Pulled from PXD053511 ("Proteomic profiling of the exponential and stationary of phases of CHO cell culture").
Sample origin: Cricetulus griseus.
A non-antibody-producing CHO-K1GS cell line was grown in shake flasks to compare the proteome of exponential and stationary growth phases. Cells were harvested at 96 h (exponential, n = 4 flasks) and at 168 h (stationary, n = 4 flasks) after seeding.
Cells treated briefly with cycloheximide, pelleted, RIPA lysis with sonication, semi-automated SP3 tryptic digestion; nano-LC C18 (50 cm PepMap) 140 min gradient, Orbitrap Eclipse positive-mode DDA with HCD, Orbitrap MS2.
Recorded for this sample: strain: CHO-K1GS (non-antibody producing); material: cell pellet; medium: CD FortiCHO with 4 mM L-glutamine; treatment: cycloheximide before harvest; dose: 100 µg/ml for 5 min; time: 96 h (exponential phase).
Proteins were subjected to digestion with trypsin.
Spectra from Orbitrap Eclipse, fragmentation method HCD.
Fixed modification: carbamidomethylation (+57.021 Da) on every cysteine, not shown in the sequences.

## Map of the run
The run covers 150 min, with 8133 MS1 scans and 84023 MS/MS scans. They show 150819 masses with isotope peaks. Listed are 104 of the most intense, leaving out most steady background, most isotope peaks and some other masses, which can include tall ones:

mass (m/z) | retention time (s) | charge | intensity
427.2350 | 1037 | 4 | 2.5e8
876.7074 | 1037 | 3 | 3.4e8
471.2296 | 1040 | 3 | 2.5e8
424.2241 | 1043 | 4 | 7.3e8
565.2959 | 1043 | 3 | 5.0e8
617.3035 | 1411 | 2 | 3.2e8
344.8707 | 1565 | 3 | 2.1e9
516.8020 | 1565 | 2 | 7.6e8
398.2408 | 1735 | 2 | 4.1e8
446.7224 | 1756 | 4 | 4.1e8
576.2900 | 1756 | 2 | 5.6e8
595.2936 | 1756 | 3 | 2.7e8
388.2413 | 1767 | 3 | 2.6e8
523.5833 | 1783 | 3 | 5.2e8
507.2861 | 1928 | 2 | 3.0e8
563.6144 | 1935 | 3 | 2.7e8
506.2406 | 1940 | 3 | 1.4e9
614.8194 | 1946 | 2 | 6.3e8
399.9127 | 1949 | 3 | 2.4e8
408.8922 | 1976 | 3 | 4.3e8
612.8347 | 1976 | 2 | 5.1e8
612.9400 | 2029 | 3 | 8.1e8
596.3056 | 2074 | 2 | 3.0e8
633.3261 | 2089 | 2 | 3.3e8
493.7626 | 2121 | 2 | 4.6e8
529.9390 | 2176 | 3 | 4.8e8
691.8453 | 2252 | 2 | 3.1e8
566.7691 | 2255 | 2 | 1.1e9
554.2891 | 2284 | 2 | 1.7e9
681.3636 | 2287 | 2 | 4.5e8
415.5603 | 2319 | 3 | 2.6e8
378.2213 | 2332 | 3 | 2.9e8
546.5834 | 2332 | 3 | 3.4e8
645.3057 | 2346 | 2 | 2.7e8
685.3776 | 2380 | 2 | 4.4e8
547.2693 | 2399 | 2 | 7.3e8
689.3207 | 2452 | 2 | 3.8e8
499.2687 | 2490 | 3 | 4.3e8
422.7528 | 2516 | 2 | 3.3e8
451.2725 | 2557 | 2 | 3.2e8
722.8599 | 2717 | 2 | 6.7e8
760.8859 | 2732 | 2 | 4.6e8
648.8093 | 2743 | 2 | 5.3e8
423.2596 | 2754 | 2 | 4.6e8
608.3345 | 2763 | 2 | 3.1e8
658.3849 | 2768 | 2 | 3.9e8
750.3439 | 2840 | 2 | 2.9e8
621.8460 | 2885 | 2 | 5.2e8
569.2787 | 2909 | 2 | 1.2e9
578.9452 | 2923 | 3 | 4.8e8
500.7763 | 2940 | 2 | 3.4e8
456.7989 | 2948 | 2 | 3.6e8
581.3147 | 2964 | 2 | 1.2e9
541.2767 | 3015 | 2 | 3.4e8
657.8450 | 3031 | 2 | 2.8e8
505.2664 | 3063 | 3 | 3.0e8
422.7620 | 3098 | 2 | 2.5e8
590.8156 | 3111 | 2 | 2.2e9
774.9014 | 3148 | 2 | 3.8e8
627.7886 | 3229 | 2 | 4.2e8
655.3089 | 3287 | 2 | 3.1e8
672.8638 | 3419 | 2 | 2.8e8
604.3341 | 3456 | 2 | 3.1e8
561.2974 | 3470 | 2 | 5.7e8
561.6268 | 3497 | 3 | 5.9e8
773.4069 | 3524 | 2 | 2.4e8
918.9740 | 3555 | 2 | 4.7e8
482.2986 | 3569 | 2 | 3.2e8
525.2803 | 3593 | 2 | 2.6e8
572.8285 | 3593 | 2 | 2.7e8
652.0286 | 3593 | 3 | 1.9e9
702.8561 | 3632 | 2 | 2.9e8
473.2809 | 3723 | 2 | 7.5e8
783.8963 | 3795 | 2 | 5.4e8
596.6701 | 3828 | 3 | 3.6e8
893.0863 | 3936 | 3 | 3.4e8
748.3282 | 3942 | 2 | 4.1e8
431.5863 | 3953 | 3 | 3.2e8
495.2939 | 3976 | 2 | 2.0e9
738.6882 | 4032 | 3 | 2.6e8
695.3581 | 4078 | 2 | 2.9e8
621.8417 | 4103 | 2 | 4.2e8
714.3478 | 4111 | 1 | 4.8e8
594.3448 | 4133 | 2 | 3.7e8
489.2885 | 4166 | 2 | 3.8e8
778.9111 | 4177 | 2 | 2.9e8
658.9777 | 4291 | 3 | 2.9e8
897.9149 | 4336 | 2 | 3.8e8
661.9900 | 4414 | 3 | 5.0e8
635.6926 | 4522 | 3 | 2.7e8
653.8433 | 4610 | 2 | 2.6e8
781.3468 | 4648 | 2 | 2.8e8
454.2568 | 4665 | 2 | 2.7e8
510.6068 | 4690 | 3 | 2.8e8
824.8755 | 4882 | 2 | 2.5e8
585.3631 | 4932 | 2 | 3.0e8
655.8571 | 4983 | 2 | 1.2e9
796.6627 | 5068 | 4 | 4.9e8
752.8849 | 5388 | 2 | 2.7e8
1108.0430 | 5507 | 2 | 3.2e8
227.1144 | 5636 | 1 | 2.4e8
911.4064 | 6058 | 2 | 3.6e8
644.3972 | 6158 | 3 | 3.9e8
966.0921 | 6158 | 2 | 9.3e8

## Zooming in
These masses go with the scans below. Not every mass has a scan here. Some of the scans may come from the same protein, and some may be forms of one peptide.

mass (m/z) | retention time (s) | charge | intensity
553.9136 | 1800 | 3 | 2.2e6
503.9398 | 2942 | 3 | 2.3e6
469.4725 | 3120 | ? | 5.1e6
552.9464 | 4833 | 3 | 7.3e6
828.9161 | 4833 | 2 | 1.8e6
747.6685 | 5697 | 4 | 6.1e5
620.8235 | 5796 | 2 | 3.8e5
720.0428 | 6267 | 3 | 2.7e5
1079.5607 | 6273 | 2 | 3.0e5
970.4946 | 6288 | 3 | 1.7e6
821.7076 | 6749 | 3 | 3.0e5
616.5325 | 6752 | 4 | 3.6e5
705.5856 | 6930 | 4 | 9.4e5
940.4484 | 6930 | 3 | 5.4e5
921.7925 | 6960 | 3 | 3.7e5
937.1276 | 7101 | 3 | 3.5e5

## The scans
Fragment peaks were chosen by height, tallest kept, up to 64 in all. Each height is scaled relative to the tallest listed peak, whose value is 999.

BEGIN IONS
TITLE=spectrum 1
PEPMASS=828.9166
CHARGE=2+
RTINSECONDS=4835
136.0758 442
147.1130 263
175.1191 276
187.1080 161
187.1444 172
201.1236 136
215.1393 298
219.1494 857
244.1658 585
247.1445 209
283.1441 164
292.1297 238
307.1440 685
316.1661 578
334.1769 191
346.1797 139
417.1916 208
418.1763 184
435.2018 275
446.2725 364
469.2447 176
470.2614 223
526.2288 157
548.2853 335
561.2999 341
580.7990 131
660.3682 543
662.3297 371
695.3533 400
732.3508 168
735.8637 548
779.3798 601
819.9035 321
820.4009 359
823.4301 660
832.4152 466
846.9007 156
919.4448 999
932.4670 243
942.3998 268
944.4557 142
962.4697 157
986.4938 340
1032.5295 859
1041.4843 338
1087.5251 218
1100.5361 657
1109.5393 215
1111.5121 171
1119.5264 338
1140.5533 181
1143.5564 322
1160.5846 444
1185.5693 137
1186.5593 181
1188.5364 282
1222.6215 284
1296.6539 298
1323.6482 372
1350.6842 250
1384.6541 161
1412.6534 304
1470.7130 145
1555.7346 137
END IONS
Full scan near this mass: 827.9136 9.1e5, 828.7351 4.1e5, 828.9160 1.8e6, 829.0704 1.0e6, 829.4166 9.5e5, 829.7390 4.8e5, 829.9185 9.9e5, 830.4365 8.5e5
Matched peaks:
  147.1130 y1
  307.1440 y2
  435.2018 y3
  548.2853 y4
  695.3533 y5
  832.4152 y6
  919.4448 y7
  1032.5295 y8
  1160.5846 y9
  580.7990 y9++
  1323.6482 y10
  662.3297 y10++
  1470.7130 y11
  735.8637 y11++
  779.3798 y12++
  187.1080 b2
  334.1769 b3
  962.4697 b8
  1109.5393 b9
  1222.6215 b10
  1350.6842 b11
  417.1916 y3-H2O
  418.1763 y3-NH3
  1143.5564 y9-NH3
  316.1661 b3-H2O
  944.4557 b8-H2O
  819.9035 prec-H2O++
  820.4009 prec-NH3++
  201.1236 LS internal
  292.1297 YQ internal
  526.2288 SFYQ internal
  136.0758 imm. Y
Candidate peptides:
- VSFYQLSHFLQCK, probability 99%
Protein: Calcium-transporting ATPase (Atp2a2, A0A8C2LKN4)
Likely co-fragmented peptide: FVDGLM(ox)IHSGDPVNYYVDTAVR, charge 3, m/z 828.74; its peaks: y1 175.1191, b2 247.1445, y4 446.2725, y5 561.2999, y6 660.3682, y7 823.4301, y8 986.4938, y9 1100.5361, b11 1188.5364, y11 1296.6539, b13 1384.6541, y14 1555.7346

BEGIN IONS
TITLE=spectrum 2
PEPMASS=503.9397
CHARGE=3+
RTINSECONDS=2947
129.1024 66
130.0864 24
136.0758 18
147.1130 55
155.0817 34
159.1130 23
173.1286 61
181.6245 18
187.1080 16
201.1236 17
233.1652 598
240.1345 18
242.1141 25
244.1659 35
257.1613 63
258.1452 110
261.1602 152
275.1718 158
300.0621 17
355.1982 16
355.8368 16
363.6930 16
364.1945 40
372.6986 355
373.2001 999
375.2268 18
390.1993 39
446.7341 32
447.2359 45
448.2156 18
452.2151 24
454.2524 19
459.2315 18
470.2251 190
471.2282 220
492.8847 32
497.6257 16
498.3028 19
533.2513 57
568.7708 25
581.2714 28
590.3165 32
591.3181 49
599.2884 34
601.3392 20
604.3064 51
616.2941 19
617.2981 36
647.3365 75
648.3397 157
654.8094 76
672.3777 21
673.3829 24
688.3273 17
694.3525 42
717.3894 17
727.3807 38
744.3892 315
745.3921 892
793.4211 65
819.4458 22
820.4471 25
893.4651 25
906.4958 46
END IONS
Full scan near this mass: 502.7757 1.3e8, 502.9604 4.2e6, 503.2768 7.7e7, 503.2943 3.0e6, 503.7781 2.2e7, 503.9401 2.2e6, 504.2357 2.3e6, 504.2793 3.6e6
Matched peaks: none
Candidate peptides: unknown

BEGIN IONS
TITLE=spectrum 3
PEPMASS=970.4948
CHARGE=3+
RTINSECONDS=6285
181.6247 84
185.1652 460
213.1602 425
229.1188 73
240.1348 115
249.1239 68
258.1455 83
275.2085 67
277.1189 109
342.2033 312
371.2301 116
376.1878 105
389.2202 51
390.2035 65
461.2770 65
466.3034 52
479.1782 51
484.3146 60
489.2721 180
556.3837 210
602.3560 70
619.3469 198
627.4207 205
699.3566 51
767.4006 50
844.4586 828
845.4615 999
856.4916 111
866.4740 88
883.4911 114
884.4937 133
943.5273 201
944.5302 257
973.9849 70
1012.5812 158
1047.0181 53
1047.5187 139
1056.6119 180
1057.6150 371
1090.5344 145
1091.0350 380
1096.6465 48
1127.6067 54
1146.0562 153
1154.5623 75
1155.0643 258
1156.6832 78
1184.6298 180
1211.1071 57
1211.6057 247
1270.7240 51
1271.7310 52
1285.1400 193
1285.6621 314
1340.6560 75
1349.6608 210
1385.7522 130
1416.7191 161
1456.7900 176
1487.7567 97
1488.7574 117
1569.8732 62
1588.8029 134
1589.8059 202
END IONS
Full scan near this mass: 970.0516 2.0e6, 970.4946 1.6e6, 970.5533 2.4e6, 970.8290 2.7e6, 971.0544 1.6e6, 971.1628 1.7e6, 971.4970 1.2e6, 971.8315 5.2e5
Matched peaks:
  275.2085 y2
  556.3837 y5
  627.4207 y6
  856.4916 y8
  1012.5812 y10
  1127.6067 y11
  1184.6298 y12
  1416.7191 y14
  1487.7567 y15
  1588.8029 y16
  1047.0181 y20++
  1090.5344 y21++
  1154.5623 y22++
  1211.1071 y23++
  213.1602 b2
  342.2033 b3
  489.2721 b4
  602.3560 b5
  1146.0562 y22-NH3++
  1340.6560 y25-NH3++
  185.1652 a2
  461.2770 a4
  240.1348 APA internal
  376.1878 VEF internal
  389.2202 FLQ internal
  390.2035 EFL internal
  479.1782 SFDE internal
  1488.7574 y15 isotope
  1589.8059 y16 isotope
Candidate peptides:
- IVEFLQSFDEITAMTGDGVNDAPALKK, probability 99%
Protein: Calcium-transporting ATPase (Atp2a2, A0A8C2LKN4)
Likely co-fragmented peptide: GTVLLADNVIVPGAPDFLK, charge 2, m/z 970.05; its peaks: b3 258.1455, b4 371.2301, b5 484.3146, y5 619.3469, y8 844.4586, b9 883.4911, y9 943.5273, y10 1056.6119

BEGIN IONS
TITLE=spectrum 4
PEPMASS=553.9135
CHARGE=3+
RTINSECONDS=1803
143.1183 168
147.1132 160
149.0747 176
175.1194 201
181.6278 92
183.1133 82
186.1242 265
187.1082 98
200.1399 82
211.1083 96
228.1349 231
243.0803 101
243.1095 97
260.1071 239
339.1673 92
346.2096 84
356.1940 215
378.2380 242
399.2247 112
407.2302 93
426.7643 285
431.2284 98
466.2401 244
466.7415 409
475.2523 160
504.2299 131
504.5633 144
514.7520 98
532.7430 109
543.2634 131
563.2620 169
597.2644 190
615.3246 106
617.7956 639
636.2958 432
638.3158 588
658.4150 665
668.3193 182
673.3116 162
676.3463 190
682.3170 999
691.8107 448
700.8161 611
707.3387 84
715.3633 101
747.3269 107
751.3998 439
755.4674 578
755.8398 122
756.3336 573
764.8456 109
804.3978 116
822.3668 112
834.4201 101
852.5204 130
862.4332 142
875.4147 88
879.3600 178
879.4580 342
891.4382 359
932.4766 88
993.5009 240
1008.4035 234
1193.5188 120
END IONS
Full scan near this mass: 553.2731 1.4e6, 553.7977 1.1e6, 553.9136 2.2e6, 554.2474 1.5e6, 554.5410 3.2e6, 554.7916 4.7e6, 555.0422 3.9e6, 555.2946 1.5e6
Matched peaks:
  175.1194 y1
  563.2620 y4
  676.3463 y5
  804.3978 y6
  891.4382 y7
  514.7520 y8++
  543.2634 y9++
  636.2958 y11++
  700.8161 y12++
  764.8456 y13++
  260.1071 b2
  691.8107 y12-H2O++
  755.8398 y13-H2O++
  756.3336 y13-NH3++
  243.0803 b2-NH3
  466.2401 HSQL internal
Candidate peptides:
- MQEGEGHSQLCLDR, probability 99%
Protein: General transcription factor 3C polypeptide 2 (Gtf3c2, A0A8C2MDF3)
Likely co-fragmented peptide: INQLYEQAK, charge 2, m/z 553.80; its peaks: y1 147.1132, b2 228.1349, y3 346.2096, b3 356.1940, y4 475.2523, y5 638.3158, y6 751.3998, y7 879.4580, y8 993.5009

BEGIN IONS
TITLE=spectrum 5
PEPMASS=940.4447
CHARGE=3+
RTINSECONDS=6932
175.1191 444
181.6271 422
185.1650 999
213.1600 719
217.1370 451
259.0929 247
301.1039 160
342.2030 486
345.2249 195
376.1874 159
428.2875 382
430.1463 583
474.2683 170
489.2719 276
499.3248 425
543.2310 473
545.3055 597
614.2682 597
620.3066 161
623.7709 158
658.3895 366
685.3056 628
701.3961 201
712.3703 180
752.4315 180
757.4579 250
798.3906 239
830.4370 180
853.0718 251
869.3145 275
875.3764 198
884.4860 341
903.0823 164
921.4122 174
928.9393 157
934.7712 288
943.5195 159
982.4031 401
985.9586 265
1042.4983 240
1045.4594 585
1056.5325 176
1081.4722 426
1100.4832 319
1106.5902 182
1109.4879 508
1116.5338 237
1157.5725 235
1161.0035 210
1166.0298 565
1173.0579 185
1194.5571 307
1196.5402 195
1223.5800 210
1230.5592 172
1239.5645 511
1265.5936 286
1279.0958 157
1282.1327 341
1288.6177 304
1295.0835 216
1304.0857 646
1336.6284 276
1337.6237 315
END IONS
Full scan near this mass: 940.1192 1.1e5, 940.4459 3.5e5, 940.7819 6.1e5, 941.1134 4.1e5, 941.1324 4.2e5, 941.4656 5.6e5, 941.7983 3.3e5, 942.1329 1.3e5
Matched peaks:
  428.2875 y4
  499.3248 y5
  884.4860 y9
  1056.5325 y11
  1157.5725 y12
  1288.6177 y13
  1045.4594 y20++
  1109.4879 y21++
  1166.0298 y22++
  1239.5645 y23++
  1304.0857 y24++
  213.1600 b2
  342.2030 b3
  489.2719 b4
  1100.4832 y21-H2O++
  1230.5592 y23-H2O++
  1295.0835 y24-H2O++
  185.1650 a2
  934.7712 prec-NH3+++
  376.1874 VEF internal
Candidate peptides:
- IVEFLQSFDEITAMTGDGVNDAPALK, carrying a calcium ion in place of two protons (+37.947 Da) at an undetermined site, probability 40%
- none of these, probability 60%
Protein: Calcium-transporting ATPase (Atp2a2, A0A8C2LKN4), if the peptide is right

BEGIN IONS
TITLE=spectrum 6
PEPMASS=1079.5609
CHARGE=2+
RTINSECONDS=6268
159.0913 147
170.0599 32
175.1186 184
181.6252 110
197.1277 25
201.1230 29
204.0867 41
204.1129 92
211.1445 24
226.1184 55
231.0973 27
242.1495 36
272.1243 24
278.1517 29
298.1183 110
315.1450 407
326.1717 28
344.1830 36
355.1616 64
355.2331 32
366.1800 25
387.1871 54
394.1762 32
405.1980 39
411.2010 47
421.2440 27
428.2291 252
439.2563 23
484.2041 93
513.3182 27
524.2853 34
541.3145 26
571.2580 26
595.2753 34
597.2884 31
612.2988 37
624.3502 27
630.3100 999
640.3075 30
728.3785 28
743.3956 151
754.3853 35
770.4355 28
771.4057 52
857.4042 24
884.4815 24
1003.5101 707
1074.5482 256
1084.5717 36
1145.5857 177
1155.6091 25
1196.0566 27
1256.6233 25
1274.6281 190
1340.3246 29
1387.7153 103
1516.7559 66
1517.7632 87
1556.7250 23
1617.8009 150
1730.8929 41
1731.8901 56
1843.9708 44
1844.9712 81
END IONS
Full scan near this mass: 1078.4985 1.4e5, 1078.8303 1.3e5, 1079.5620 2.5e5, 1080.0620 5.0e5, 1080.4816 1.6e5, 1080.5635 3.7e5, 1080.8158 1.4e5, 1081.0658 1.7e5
Matched peaks:
  405.1980 y3
  630.3100 y5
  743.3956 y6
  1003.5101 y8
  1074.5482 y9
  1145.5857 y10
  1274.6281 y11
  1387.7153 y12
  1516.7559 y13
  1617.8009 y14
  1730.8929 y15
  1843.9708 y16
  315.1450 b2
  428.2291 b3
  541.3145 b4
  771.4057 b6
  884.4815 b7
  1084.5717 b9
  1155.6091 b10
  387.1871 y3-H2O
  612.2988 y5-H2O
  1256.6233 y11-H2O
  298.1183 b2-NH3
  411.2010 b3-NH3
  524.2853 b4-NH3
  624.3502 b5-H2O
  754.3853 b6-NH3
  513.3182 a4
  211.1445 LP internal
  226.1184 PQ internal
  231.0973 TE internal
  242.1495 QL internal
  272.1243 EAA internal
  326.1717 LTE-H2O internal
  344.1830 LTE internal
  355.1616 PQE internal
  355.2331 QLL internal
  484.2041 PQEE internal
  159.0913 imm. W
  1517.7632 y13 isotope
  1731.8901 y15 isotope
  1844.9712 y16 isotope
Candidate peptides:
- WQLLTELEAAPYLPQEEK, probability 99%
Protein: General transcription factor 3C polypeptide 2 (Gtf3c2, A0A8C2MDF3)

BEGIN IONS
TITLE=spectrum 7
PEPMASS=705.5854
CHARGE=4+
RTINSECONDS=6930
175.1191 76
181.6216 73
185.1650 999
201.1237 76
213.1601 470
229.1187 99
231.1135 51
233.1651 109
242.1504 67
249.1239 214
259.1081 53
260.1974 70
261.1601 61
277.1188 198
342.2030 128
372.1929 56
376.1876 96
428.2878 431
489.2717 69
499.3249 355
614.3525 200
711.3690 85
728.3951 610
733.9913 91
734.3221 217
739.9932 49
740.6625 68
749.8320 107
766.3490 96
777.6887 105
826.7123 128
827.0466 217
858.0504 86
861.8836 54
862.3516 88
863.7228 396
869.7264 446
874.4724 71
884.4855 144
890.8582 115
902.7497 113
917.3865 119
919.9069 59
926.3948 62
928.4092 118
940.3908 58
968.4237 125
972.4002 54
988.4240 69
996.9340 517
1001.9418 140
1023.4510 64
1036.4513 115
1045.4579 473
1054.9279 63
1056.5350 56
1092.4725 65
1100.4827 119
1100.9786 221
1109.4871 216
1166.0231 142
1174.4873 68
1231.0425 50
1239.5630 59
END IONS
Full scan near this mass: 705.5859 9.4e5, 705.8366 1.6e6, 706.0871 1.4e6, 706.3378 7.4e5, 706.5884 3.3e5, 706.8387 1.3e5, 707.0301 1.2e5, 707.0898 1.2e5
Relative to scan 3, the neutral mass is about 90.15 Da lighter. Shared peaks include that scan's b2, b3 and b4. Moved by the same mass, divided by the ion's charge: that scan's y20++ to 1001.9418 (y19++ here), y21++ to 1045.4579 (y20++ here), y22++ to 1109.4871 (y21++ here), y23++ to 1166.0231 (y22++ here).
Matched peaks:
  260.1974 y2
  428.2878 y4
  499.3249 y5
  614.3525 y6
  728.3951 y7
  884.4855 y9
  1056.5350 y11
  928.4092 y18++
  1001.9418 y19++
  1045.4579 y20++
  1109.4871 y21++
  1166.0231 y22++
  1239.5630 y23++
  213.1601 b2
  342.2030 b3
  489.2717 b4
  711.3690 y7-NH3
  1036.4513 y20-H2O++
  1100.9786 y21-NH3++
  1231.0425 y23-NH3++
  185.1650 a2
  201.1237 VE-CO internal
  229.1187 VE internal
  233.1651 FL-CO internal
  242.1504 LQ internal
  249.1239 EF-CO internal
  259.1081 EF-H2O internal
  261.1601 FL internal
  277.1188 EF internal
  376.1876 VEF internal
Candidate peptides:
- IVEFLQSFDEITAMTGDGVNDAPALK with a calcium ion in place of two protons (+37.947 Da) (unlocalised), probability 90%
Protein: Calcium-transporting ATPase (Atp2a2, A0A8C2LKN4)

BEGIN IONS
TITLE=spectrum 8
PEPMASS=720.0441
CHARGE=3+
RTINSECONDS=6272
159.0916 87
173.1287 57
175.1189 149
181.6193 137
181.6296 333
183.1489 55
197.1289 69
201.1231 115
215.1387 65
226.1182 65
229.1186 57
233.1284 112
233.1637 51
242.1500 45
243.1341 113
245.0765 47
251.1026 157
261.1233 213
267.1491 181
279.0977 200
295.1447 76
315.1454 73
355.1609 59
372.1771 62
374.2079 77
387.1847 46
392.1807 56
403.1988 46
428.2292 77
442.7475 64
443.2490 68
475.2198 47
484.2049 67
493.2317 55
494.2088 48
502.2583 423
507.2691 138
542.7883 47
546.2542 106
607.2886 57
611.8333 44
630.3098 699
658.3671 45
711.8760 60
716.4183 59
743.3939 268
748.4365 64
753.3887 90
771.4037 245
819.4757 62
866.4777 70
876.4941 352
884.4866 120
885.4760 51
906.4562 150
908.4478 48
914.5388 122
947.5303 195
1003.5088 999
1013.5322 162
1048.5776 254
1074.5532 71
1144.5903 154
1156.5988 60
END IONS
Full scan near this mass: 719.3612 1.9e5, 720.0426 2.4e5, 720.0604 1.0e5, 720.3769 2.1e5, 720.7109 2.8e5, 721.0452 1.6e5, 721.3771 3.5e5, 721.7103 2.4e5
The same neutral mass as scan 6, in a different charge state and at about the same time. Recurring here: scan 6's b2, b3, b6, b7, y5, y6, y8 and y9.
Matched peaks:
  630.3098 y5
  743.3939 y6
  906.4562 y7
  1003.5088 y8
  502.2583 y8++
  1074.5532 y9
  315.1454 b2
  428.2292 b3
  771.4037 b6
  884.4866 b7
  1013.5322 b8
  387.1847 y3-H2O
  753.3887 b6-H2O
  866.4777 b7-H2O
  197.1289 LT-H2O internal
  215.1387 LT internal
  226.1182 PQ internal
  233.1284 PY-CO internal
  242.1500 QL internal
  243.1341 EL internal
  261.1233 PY internal
  355.1609 PQE internal
  372.1771 ELE internal
  374.2079 PYL internal
  403.1988 AAPY internal
  484.2049 PQEE internal
  159.0916 imm. W
Candidate peptides:
- WQLLTELEAAPYLPQEEK, probability 99%
Protein: General transcription factor 3C polypeptide 2 (Gtf3c2, A0A8C2MDF3)

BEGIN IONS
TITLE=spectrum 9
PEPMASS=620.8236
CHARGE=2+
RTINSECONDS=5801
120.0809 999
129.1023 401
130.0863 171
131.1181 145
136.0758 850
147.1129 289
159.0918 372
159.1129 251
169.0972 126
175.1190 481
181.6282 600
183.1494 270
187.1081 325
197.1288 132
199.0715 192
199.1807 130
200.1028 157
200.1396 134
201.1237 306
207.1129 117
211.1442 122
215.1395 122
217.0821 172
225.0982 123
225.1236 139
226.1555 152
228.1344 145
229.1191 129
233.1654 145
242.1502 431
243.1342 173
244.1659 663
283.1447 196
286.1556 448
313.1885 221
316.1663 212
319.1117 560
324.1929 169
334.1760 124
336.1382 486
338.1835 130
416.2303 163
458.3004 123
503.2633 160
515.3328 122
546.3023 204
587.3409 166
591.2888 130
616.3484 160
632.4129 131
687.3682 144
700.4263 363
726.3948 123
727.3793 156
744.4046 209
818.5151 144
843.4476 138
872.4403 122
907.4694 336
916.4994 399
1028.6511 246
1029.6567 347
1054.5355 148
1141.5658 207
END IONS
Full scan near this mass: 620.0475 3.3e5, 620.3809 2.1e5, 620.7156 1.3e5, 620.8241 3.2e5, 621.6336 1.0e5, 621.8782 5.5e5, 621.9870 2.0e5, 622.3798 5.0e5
Relative to scan 1, this peptide measures about 416.19 Da lighter. The peaks in common include that scan's b2 and b3. Shifted by that mass: that scan's y6 to 416.2303 (y3 here), y7 to 503.2633 (y4 here), y8 to 616.3484 (y5 here), y9 to 744.4046 (y6 here), y10 to 907.4694 (y7 here).
Matched peaks:
  416.2303 y3
  503.2633 y4
  616.3484 y5
  744.4046 y6
  907.4694 y7
  1054.5355 y8
  1141.5658 y9
  187.1081 b2
  334.1760 b3
  726.3948 y6-H2O
  727.3793 y6-NH3
  169.0972 b2-H2O
  316.1663 b3-H2O
  159.1129 a2
  338.1835 LSH internal
  120.0809 imm. F
  136.0758 imm. Y
Candidate peptides:
- VSFYQLSHFL, probability 99%
Protein: Calcium-transporting ATPase (Atp2a2, A0A8C2LKN4)

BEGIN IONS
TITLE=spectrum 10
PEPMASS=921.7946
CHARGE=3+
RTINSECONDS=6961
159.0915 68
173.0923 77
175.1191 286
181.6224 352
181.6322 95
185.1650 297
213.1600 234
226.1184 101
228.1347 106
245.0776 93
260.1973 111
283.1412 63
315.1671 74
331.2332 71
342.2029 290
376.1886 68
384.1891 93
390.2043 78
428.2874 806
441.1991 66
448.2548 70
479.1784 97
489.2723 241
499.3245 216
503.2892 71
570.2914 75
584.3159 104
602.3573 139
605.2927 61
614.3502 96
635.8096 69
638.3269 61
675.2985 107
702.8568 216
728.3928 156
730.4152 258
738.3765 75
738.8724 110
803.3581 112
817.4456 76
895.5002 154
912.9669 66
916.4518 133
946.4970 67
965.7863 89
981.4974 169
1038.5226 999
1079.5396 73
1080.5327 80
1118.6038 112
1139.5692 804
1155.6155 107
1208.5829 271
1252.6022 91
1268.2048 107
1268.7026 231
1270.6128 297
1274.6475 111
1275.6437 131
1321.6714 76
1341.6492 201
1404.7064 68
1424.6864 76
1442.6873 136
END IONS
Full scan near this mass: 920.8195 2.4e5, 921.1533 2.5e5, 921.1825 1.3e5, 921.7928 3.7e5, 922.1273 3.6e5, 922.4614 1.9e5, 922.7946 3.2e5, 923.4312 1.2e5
Against scan 7, this peptide measures about 55.95 Da lighter. Shared peaks include scan 7's b2, b3, b4, y2, y4, y5, y6 and y7.
Matched peaks:
  260.1973 y2
  331.2332 y3
  428.2874 y4
  499.3245 y5
  614.3502 y6
  728.3928 y7
  981.4974 y10
  1038.5226 y11
  1139.5692 y12
  570.2914 y12++
  1270.6128 y13
  635.8096 y13++
  1341.6492 y14
  1442.6873 y15
  213.1600 b2
  342.2029 b3
  489.2723 b4
  602.3573 b5
  730.4152 b6
  817.4456 b7
  1079.5396 b9
  1208.5829 b10
  1321.6714 b11
  1252.6022 y13-H2O
  1424.6864 y15-H2O
  946.4970 b8-H2O
  1404.7064 b12-H2O
  185.1650 a2
  173.0923 TA internal
  245.0776 DE internal
  376.1886 VEF internal
  390.2043 EFL internal
  479.1784 SFDE internal
Candidate peptides:
- IVEFLQSFDEITAMTGD(-h2o)GVNDAPALK, probability 85%
- none of these, probability 15%
Protein: Calcium-transporting ATPase (Atp2a2, A0A8C2LKN4)

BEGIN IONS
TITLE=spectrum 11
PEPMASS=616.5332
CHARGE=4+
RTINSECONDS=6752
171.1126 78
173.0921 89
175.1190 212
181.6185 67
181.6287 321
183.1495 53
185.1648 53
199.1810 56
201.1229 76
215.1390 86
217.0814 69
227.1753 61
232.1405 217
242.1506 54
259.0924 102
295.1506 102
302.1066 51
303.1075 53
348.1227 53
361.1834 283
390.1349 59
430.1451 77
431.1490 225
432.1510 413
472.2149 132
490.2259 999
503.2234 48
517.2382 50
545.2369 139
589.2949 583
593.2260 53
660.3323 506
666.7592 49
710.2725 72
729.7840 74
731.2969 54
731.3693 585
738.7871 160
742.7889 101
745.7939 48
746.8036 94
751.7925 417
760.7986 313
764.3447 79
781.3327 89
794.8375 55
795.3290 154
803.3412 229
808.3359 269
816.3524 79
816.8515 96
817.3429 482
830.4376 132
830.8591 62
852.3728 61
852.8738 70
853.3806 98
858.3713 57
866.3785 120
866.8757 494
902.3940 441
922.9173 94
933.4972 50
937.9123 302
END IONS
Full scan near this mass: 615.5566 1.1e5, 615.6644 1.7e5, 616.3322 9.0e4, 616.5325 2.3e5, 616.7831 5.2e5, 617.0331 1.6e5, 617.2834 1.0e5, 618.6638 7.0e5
Matched peaks:
  175.1190 y1
  232.1405 y2
  361.1834 y3
  490.2259 y4
  589.2949 y5
  295.1506 y5++
  660.3323 y6
  731.3693 y7
  830.4376 y8
  830.8591 y15++
  866.3785 y16++
  922.9173 y17++
  173.0921 b2
  472.2149 y4-H2O
  242.1506 VAA internal
  348.1227 SEM internal
Candidate peptides:
- TASEMVLADDNFSTIVAAVEEGR with a calcium ion in place of two protons (+37.947 Da); the site is not settled, probability 90%
Protein: Calcium-transporting ATPase (Atp2a2, A0A8C2LKN4)

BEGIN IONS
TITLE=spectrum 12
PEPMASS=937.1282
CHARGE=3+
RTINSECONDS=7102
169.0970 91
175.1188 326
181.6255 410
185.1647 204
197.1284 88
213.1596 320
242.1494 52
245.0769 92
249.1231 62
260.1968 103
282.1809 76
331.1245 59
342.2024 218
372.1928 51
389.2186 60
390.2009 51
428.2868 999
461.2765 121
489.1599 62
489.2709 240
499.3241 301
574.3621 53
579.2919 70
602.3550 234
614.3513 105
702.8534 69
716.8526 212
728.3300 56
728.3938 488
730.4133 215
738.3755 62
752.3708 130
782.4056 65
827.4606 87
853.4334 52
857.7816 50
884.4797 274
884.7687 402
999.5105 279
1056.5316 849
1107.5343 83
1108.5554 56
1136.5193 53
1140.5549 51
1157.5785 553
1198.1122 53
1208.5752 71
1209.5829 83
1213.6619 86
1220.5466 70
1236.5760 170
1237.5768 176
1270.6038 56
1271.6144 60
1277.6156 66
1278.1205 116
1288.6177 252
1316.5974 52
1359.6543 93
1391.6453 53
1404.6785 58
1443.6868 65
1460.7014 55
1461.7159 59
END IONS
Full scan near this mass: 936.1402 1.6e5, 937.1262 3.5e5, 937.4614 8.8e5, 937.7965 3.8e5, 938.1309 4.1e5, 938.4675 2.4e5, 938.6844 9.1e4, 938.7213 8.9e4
Relative to scan 7, this peptide measures about 9.95 Da lighter. The peaks in common include scan 7's b4, y2, y4, y5, y6, y7, y9 and y11.
Matched peaks:
  260.1968 y2
  428.2868 y4
  499.3241 y5
  614.3513 y6
  728.3938 y7
  827.4606 y8
  884.4797 y9
  999.5105 y10
  1056.5316 y11
  1157.5785 y12
  579.2919 y12++
  1288.6177 y13
  1359.6543 y14
  1460.7014 y15
  213.1596 b2
  342.2024 b3
  489.2709 b4
  602.3550 b5
  730.4133 b6
  1107.5343 b9
  1236.5760 b10
  1140.5549 y12-NH3
  1270.6038 y13-H2O
  1443.6868 y15-NH3
  185.1647 a2
  461.2765 a4
  574.3621 a5
  1208.5752 a10
  169.0970 AP internal
  242.1494 LQ internal
  245.0769 DE internal
  282.1809 PAL internal
  331.1245 TGDG internal
  372.1928 EFL-H2O internal
  389.2186 FLQ internal
  390.2009 EFL internal
  1209.5829 a10 isotope
  1237.5768 b10 isotope
  1271.6144 y13-H2O isotope
  1461.7159 y15 isotope
Candidate peptides:
- IVEFLQS(fo)FDEITAMTGDGVNDAPALK, probability 85%
- none of these, probability 15%
Protein: Calcium-transporting ATPase (Atp2a2, A0A8C2LKN4)

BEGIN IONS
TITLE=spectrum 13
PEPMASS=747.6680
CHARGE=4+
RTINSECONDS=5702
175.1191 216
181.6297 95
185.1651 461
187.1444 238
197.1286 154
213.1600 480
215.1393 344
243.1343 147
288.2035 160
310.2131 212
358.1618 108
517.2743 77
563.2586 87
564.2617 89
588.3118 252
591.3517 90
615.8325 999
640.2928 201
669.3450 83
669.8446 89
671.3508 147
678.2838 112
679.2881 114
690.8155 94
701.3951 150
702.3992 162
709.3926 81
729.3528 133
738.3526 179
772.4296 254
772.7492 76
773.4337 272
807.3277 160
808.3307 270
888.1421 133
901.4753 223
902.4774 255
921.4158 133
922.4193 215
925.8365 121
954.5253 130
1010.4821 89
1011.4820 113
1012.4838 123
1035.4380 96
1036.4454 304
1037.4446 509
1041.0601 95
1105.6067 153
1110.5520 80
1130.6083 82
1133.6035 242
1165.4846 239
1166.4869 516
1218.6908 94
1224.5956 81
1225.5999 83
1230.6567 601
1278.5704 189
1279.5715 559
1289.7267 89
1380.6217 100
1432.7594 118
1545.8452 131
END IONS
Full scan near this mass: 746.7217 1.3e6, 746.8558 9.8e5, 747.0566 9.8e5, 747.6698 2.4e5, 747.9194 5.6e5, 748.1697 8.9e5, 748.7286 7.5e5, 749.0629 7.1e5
Matched peaks:
  591.3517 y5
  1133.6035 y10
  1230.6567 y11
  615.8325 y11++
  1041.0601 y19++
  888.1421 y24+++
  925.8365 y25+++
  213.1600 b2
  671.3508 y12-NH3++
  185.1651 a2
Candidate peptides:
- VLLFSLPHPEALLAQQPPDAMKPAIYK, probability 60%
- none of these, probability 40%
Protein: General transcription factor 3C polypeptide 2 (Gtf3c2, A0A8C2MDF3), if the peptide is right
Likely co-fragmented peptide: LTLEDLEDSWDR, charge 2, m/z 746.35; its peaks: y1 175.1191, b2 215.1393, y4 563.2586, y5 678.2838, y6 807.3277, y8 1035.4380

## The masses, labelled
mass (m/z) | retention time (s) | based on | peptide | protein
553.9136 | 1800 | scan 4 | MQEGEGHSQLCLDR | Gtf3c2
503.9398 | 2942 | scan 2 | unknown | -
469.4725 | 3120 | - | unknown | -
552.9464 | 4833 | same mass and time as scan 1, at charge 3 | VSFYQLSHFLQCK | Atp2a2
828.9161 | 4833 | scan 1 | VSFYQLSHFLQCK | Atp2a2
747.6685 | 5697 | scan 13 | VLLFSLPHPEALLAQQPPDAMKPAIYK (uncertain) | Gtf3c2, if the peptide is right
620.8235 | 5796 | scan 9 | VSFYQLSHFL | Atp2a2
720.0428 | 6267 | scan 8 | WQLLTELEAAPYLPQEEK | Gtf3c2
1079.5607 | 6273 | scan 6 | WQLLTELEAAPYLPQEEK | Gtf3c2
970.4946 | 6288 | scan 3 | IVEFLQSFDEITAMTGDGVNDAPALKK | Atp2a2
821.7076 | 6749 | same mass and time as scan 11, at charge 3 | TASEMVLADDNFSTIVAAVEEGR, carrying a calcium ion in place of two protons (+37.947 Da) at an undetermined site | Atp2a2
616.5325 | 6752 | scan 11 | TASEMVLADDNFSTIVAAVEEGR with a calcium ion in place of two protons (+37.947 Da); the site is not settled | Atp2a2
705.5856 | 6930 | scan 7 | IVEFLQSFDEITAMTGDGVNDAPALK + a calcium ion in place of two protons (+37.947 Da) (site open) | Atp2a2
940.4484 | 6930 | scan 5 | IVEFLQSFDEITAMTGDGVNDAPALK with a calcium ion in place of two protons (+37.947 Da); the site is not settled (only a guess) | Atp2a2, if the peptide is right
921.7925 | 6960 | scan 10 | IVEFLQSFDEITAMTGD(-h2o)GVNDAPALK | Atp2a2
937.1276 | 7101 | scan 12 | IVEFLQS(fo)FDEITAMTGDGVNDAPALK | Atp2a2

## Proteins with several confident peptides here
- Scans 1, 3, 7, 9, 10, 11 and 12: 5 peptides of Calcium-transporting ATPase (Atp2a2, A0A8C2LKN4). These scans cover residues 686-712, 728-750 and 864-876 of its 1042 residues. Scan 5 may belong here too.
- Scans 4, 6 and 8: 2 peptides of General transcription factor 3C polypeptide 2 (Gtf3c2, A0A8C2MDF3). These scans cover residues 377-394 and 857-870 of its 950 residues. Scan 13 may belong here too.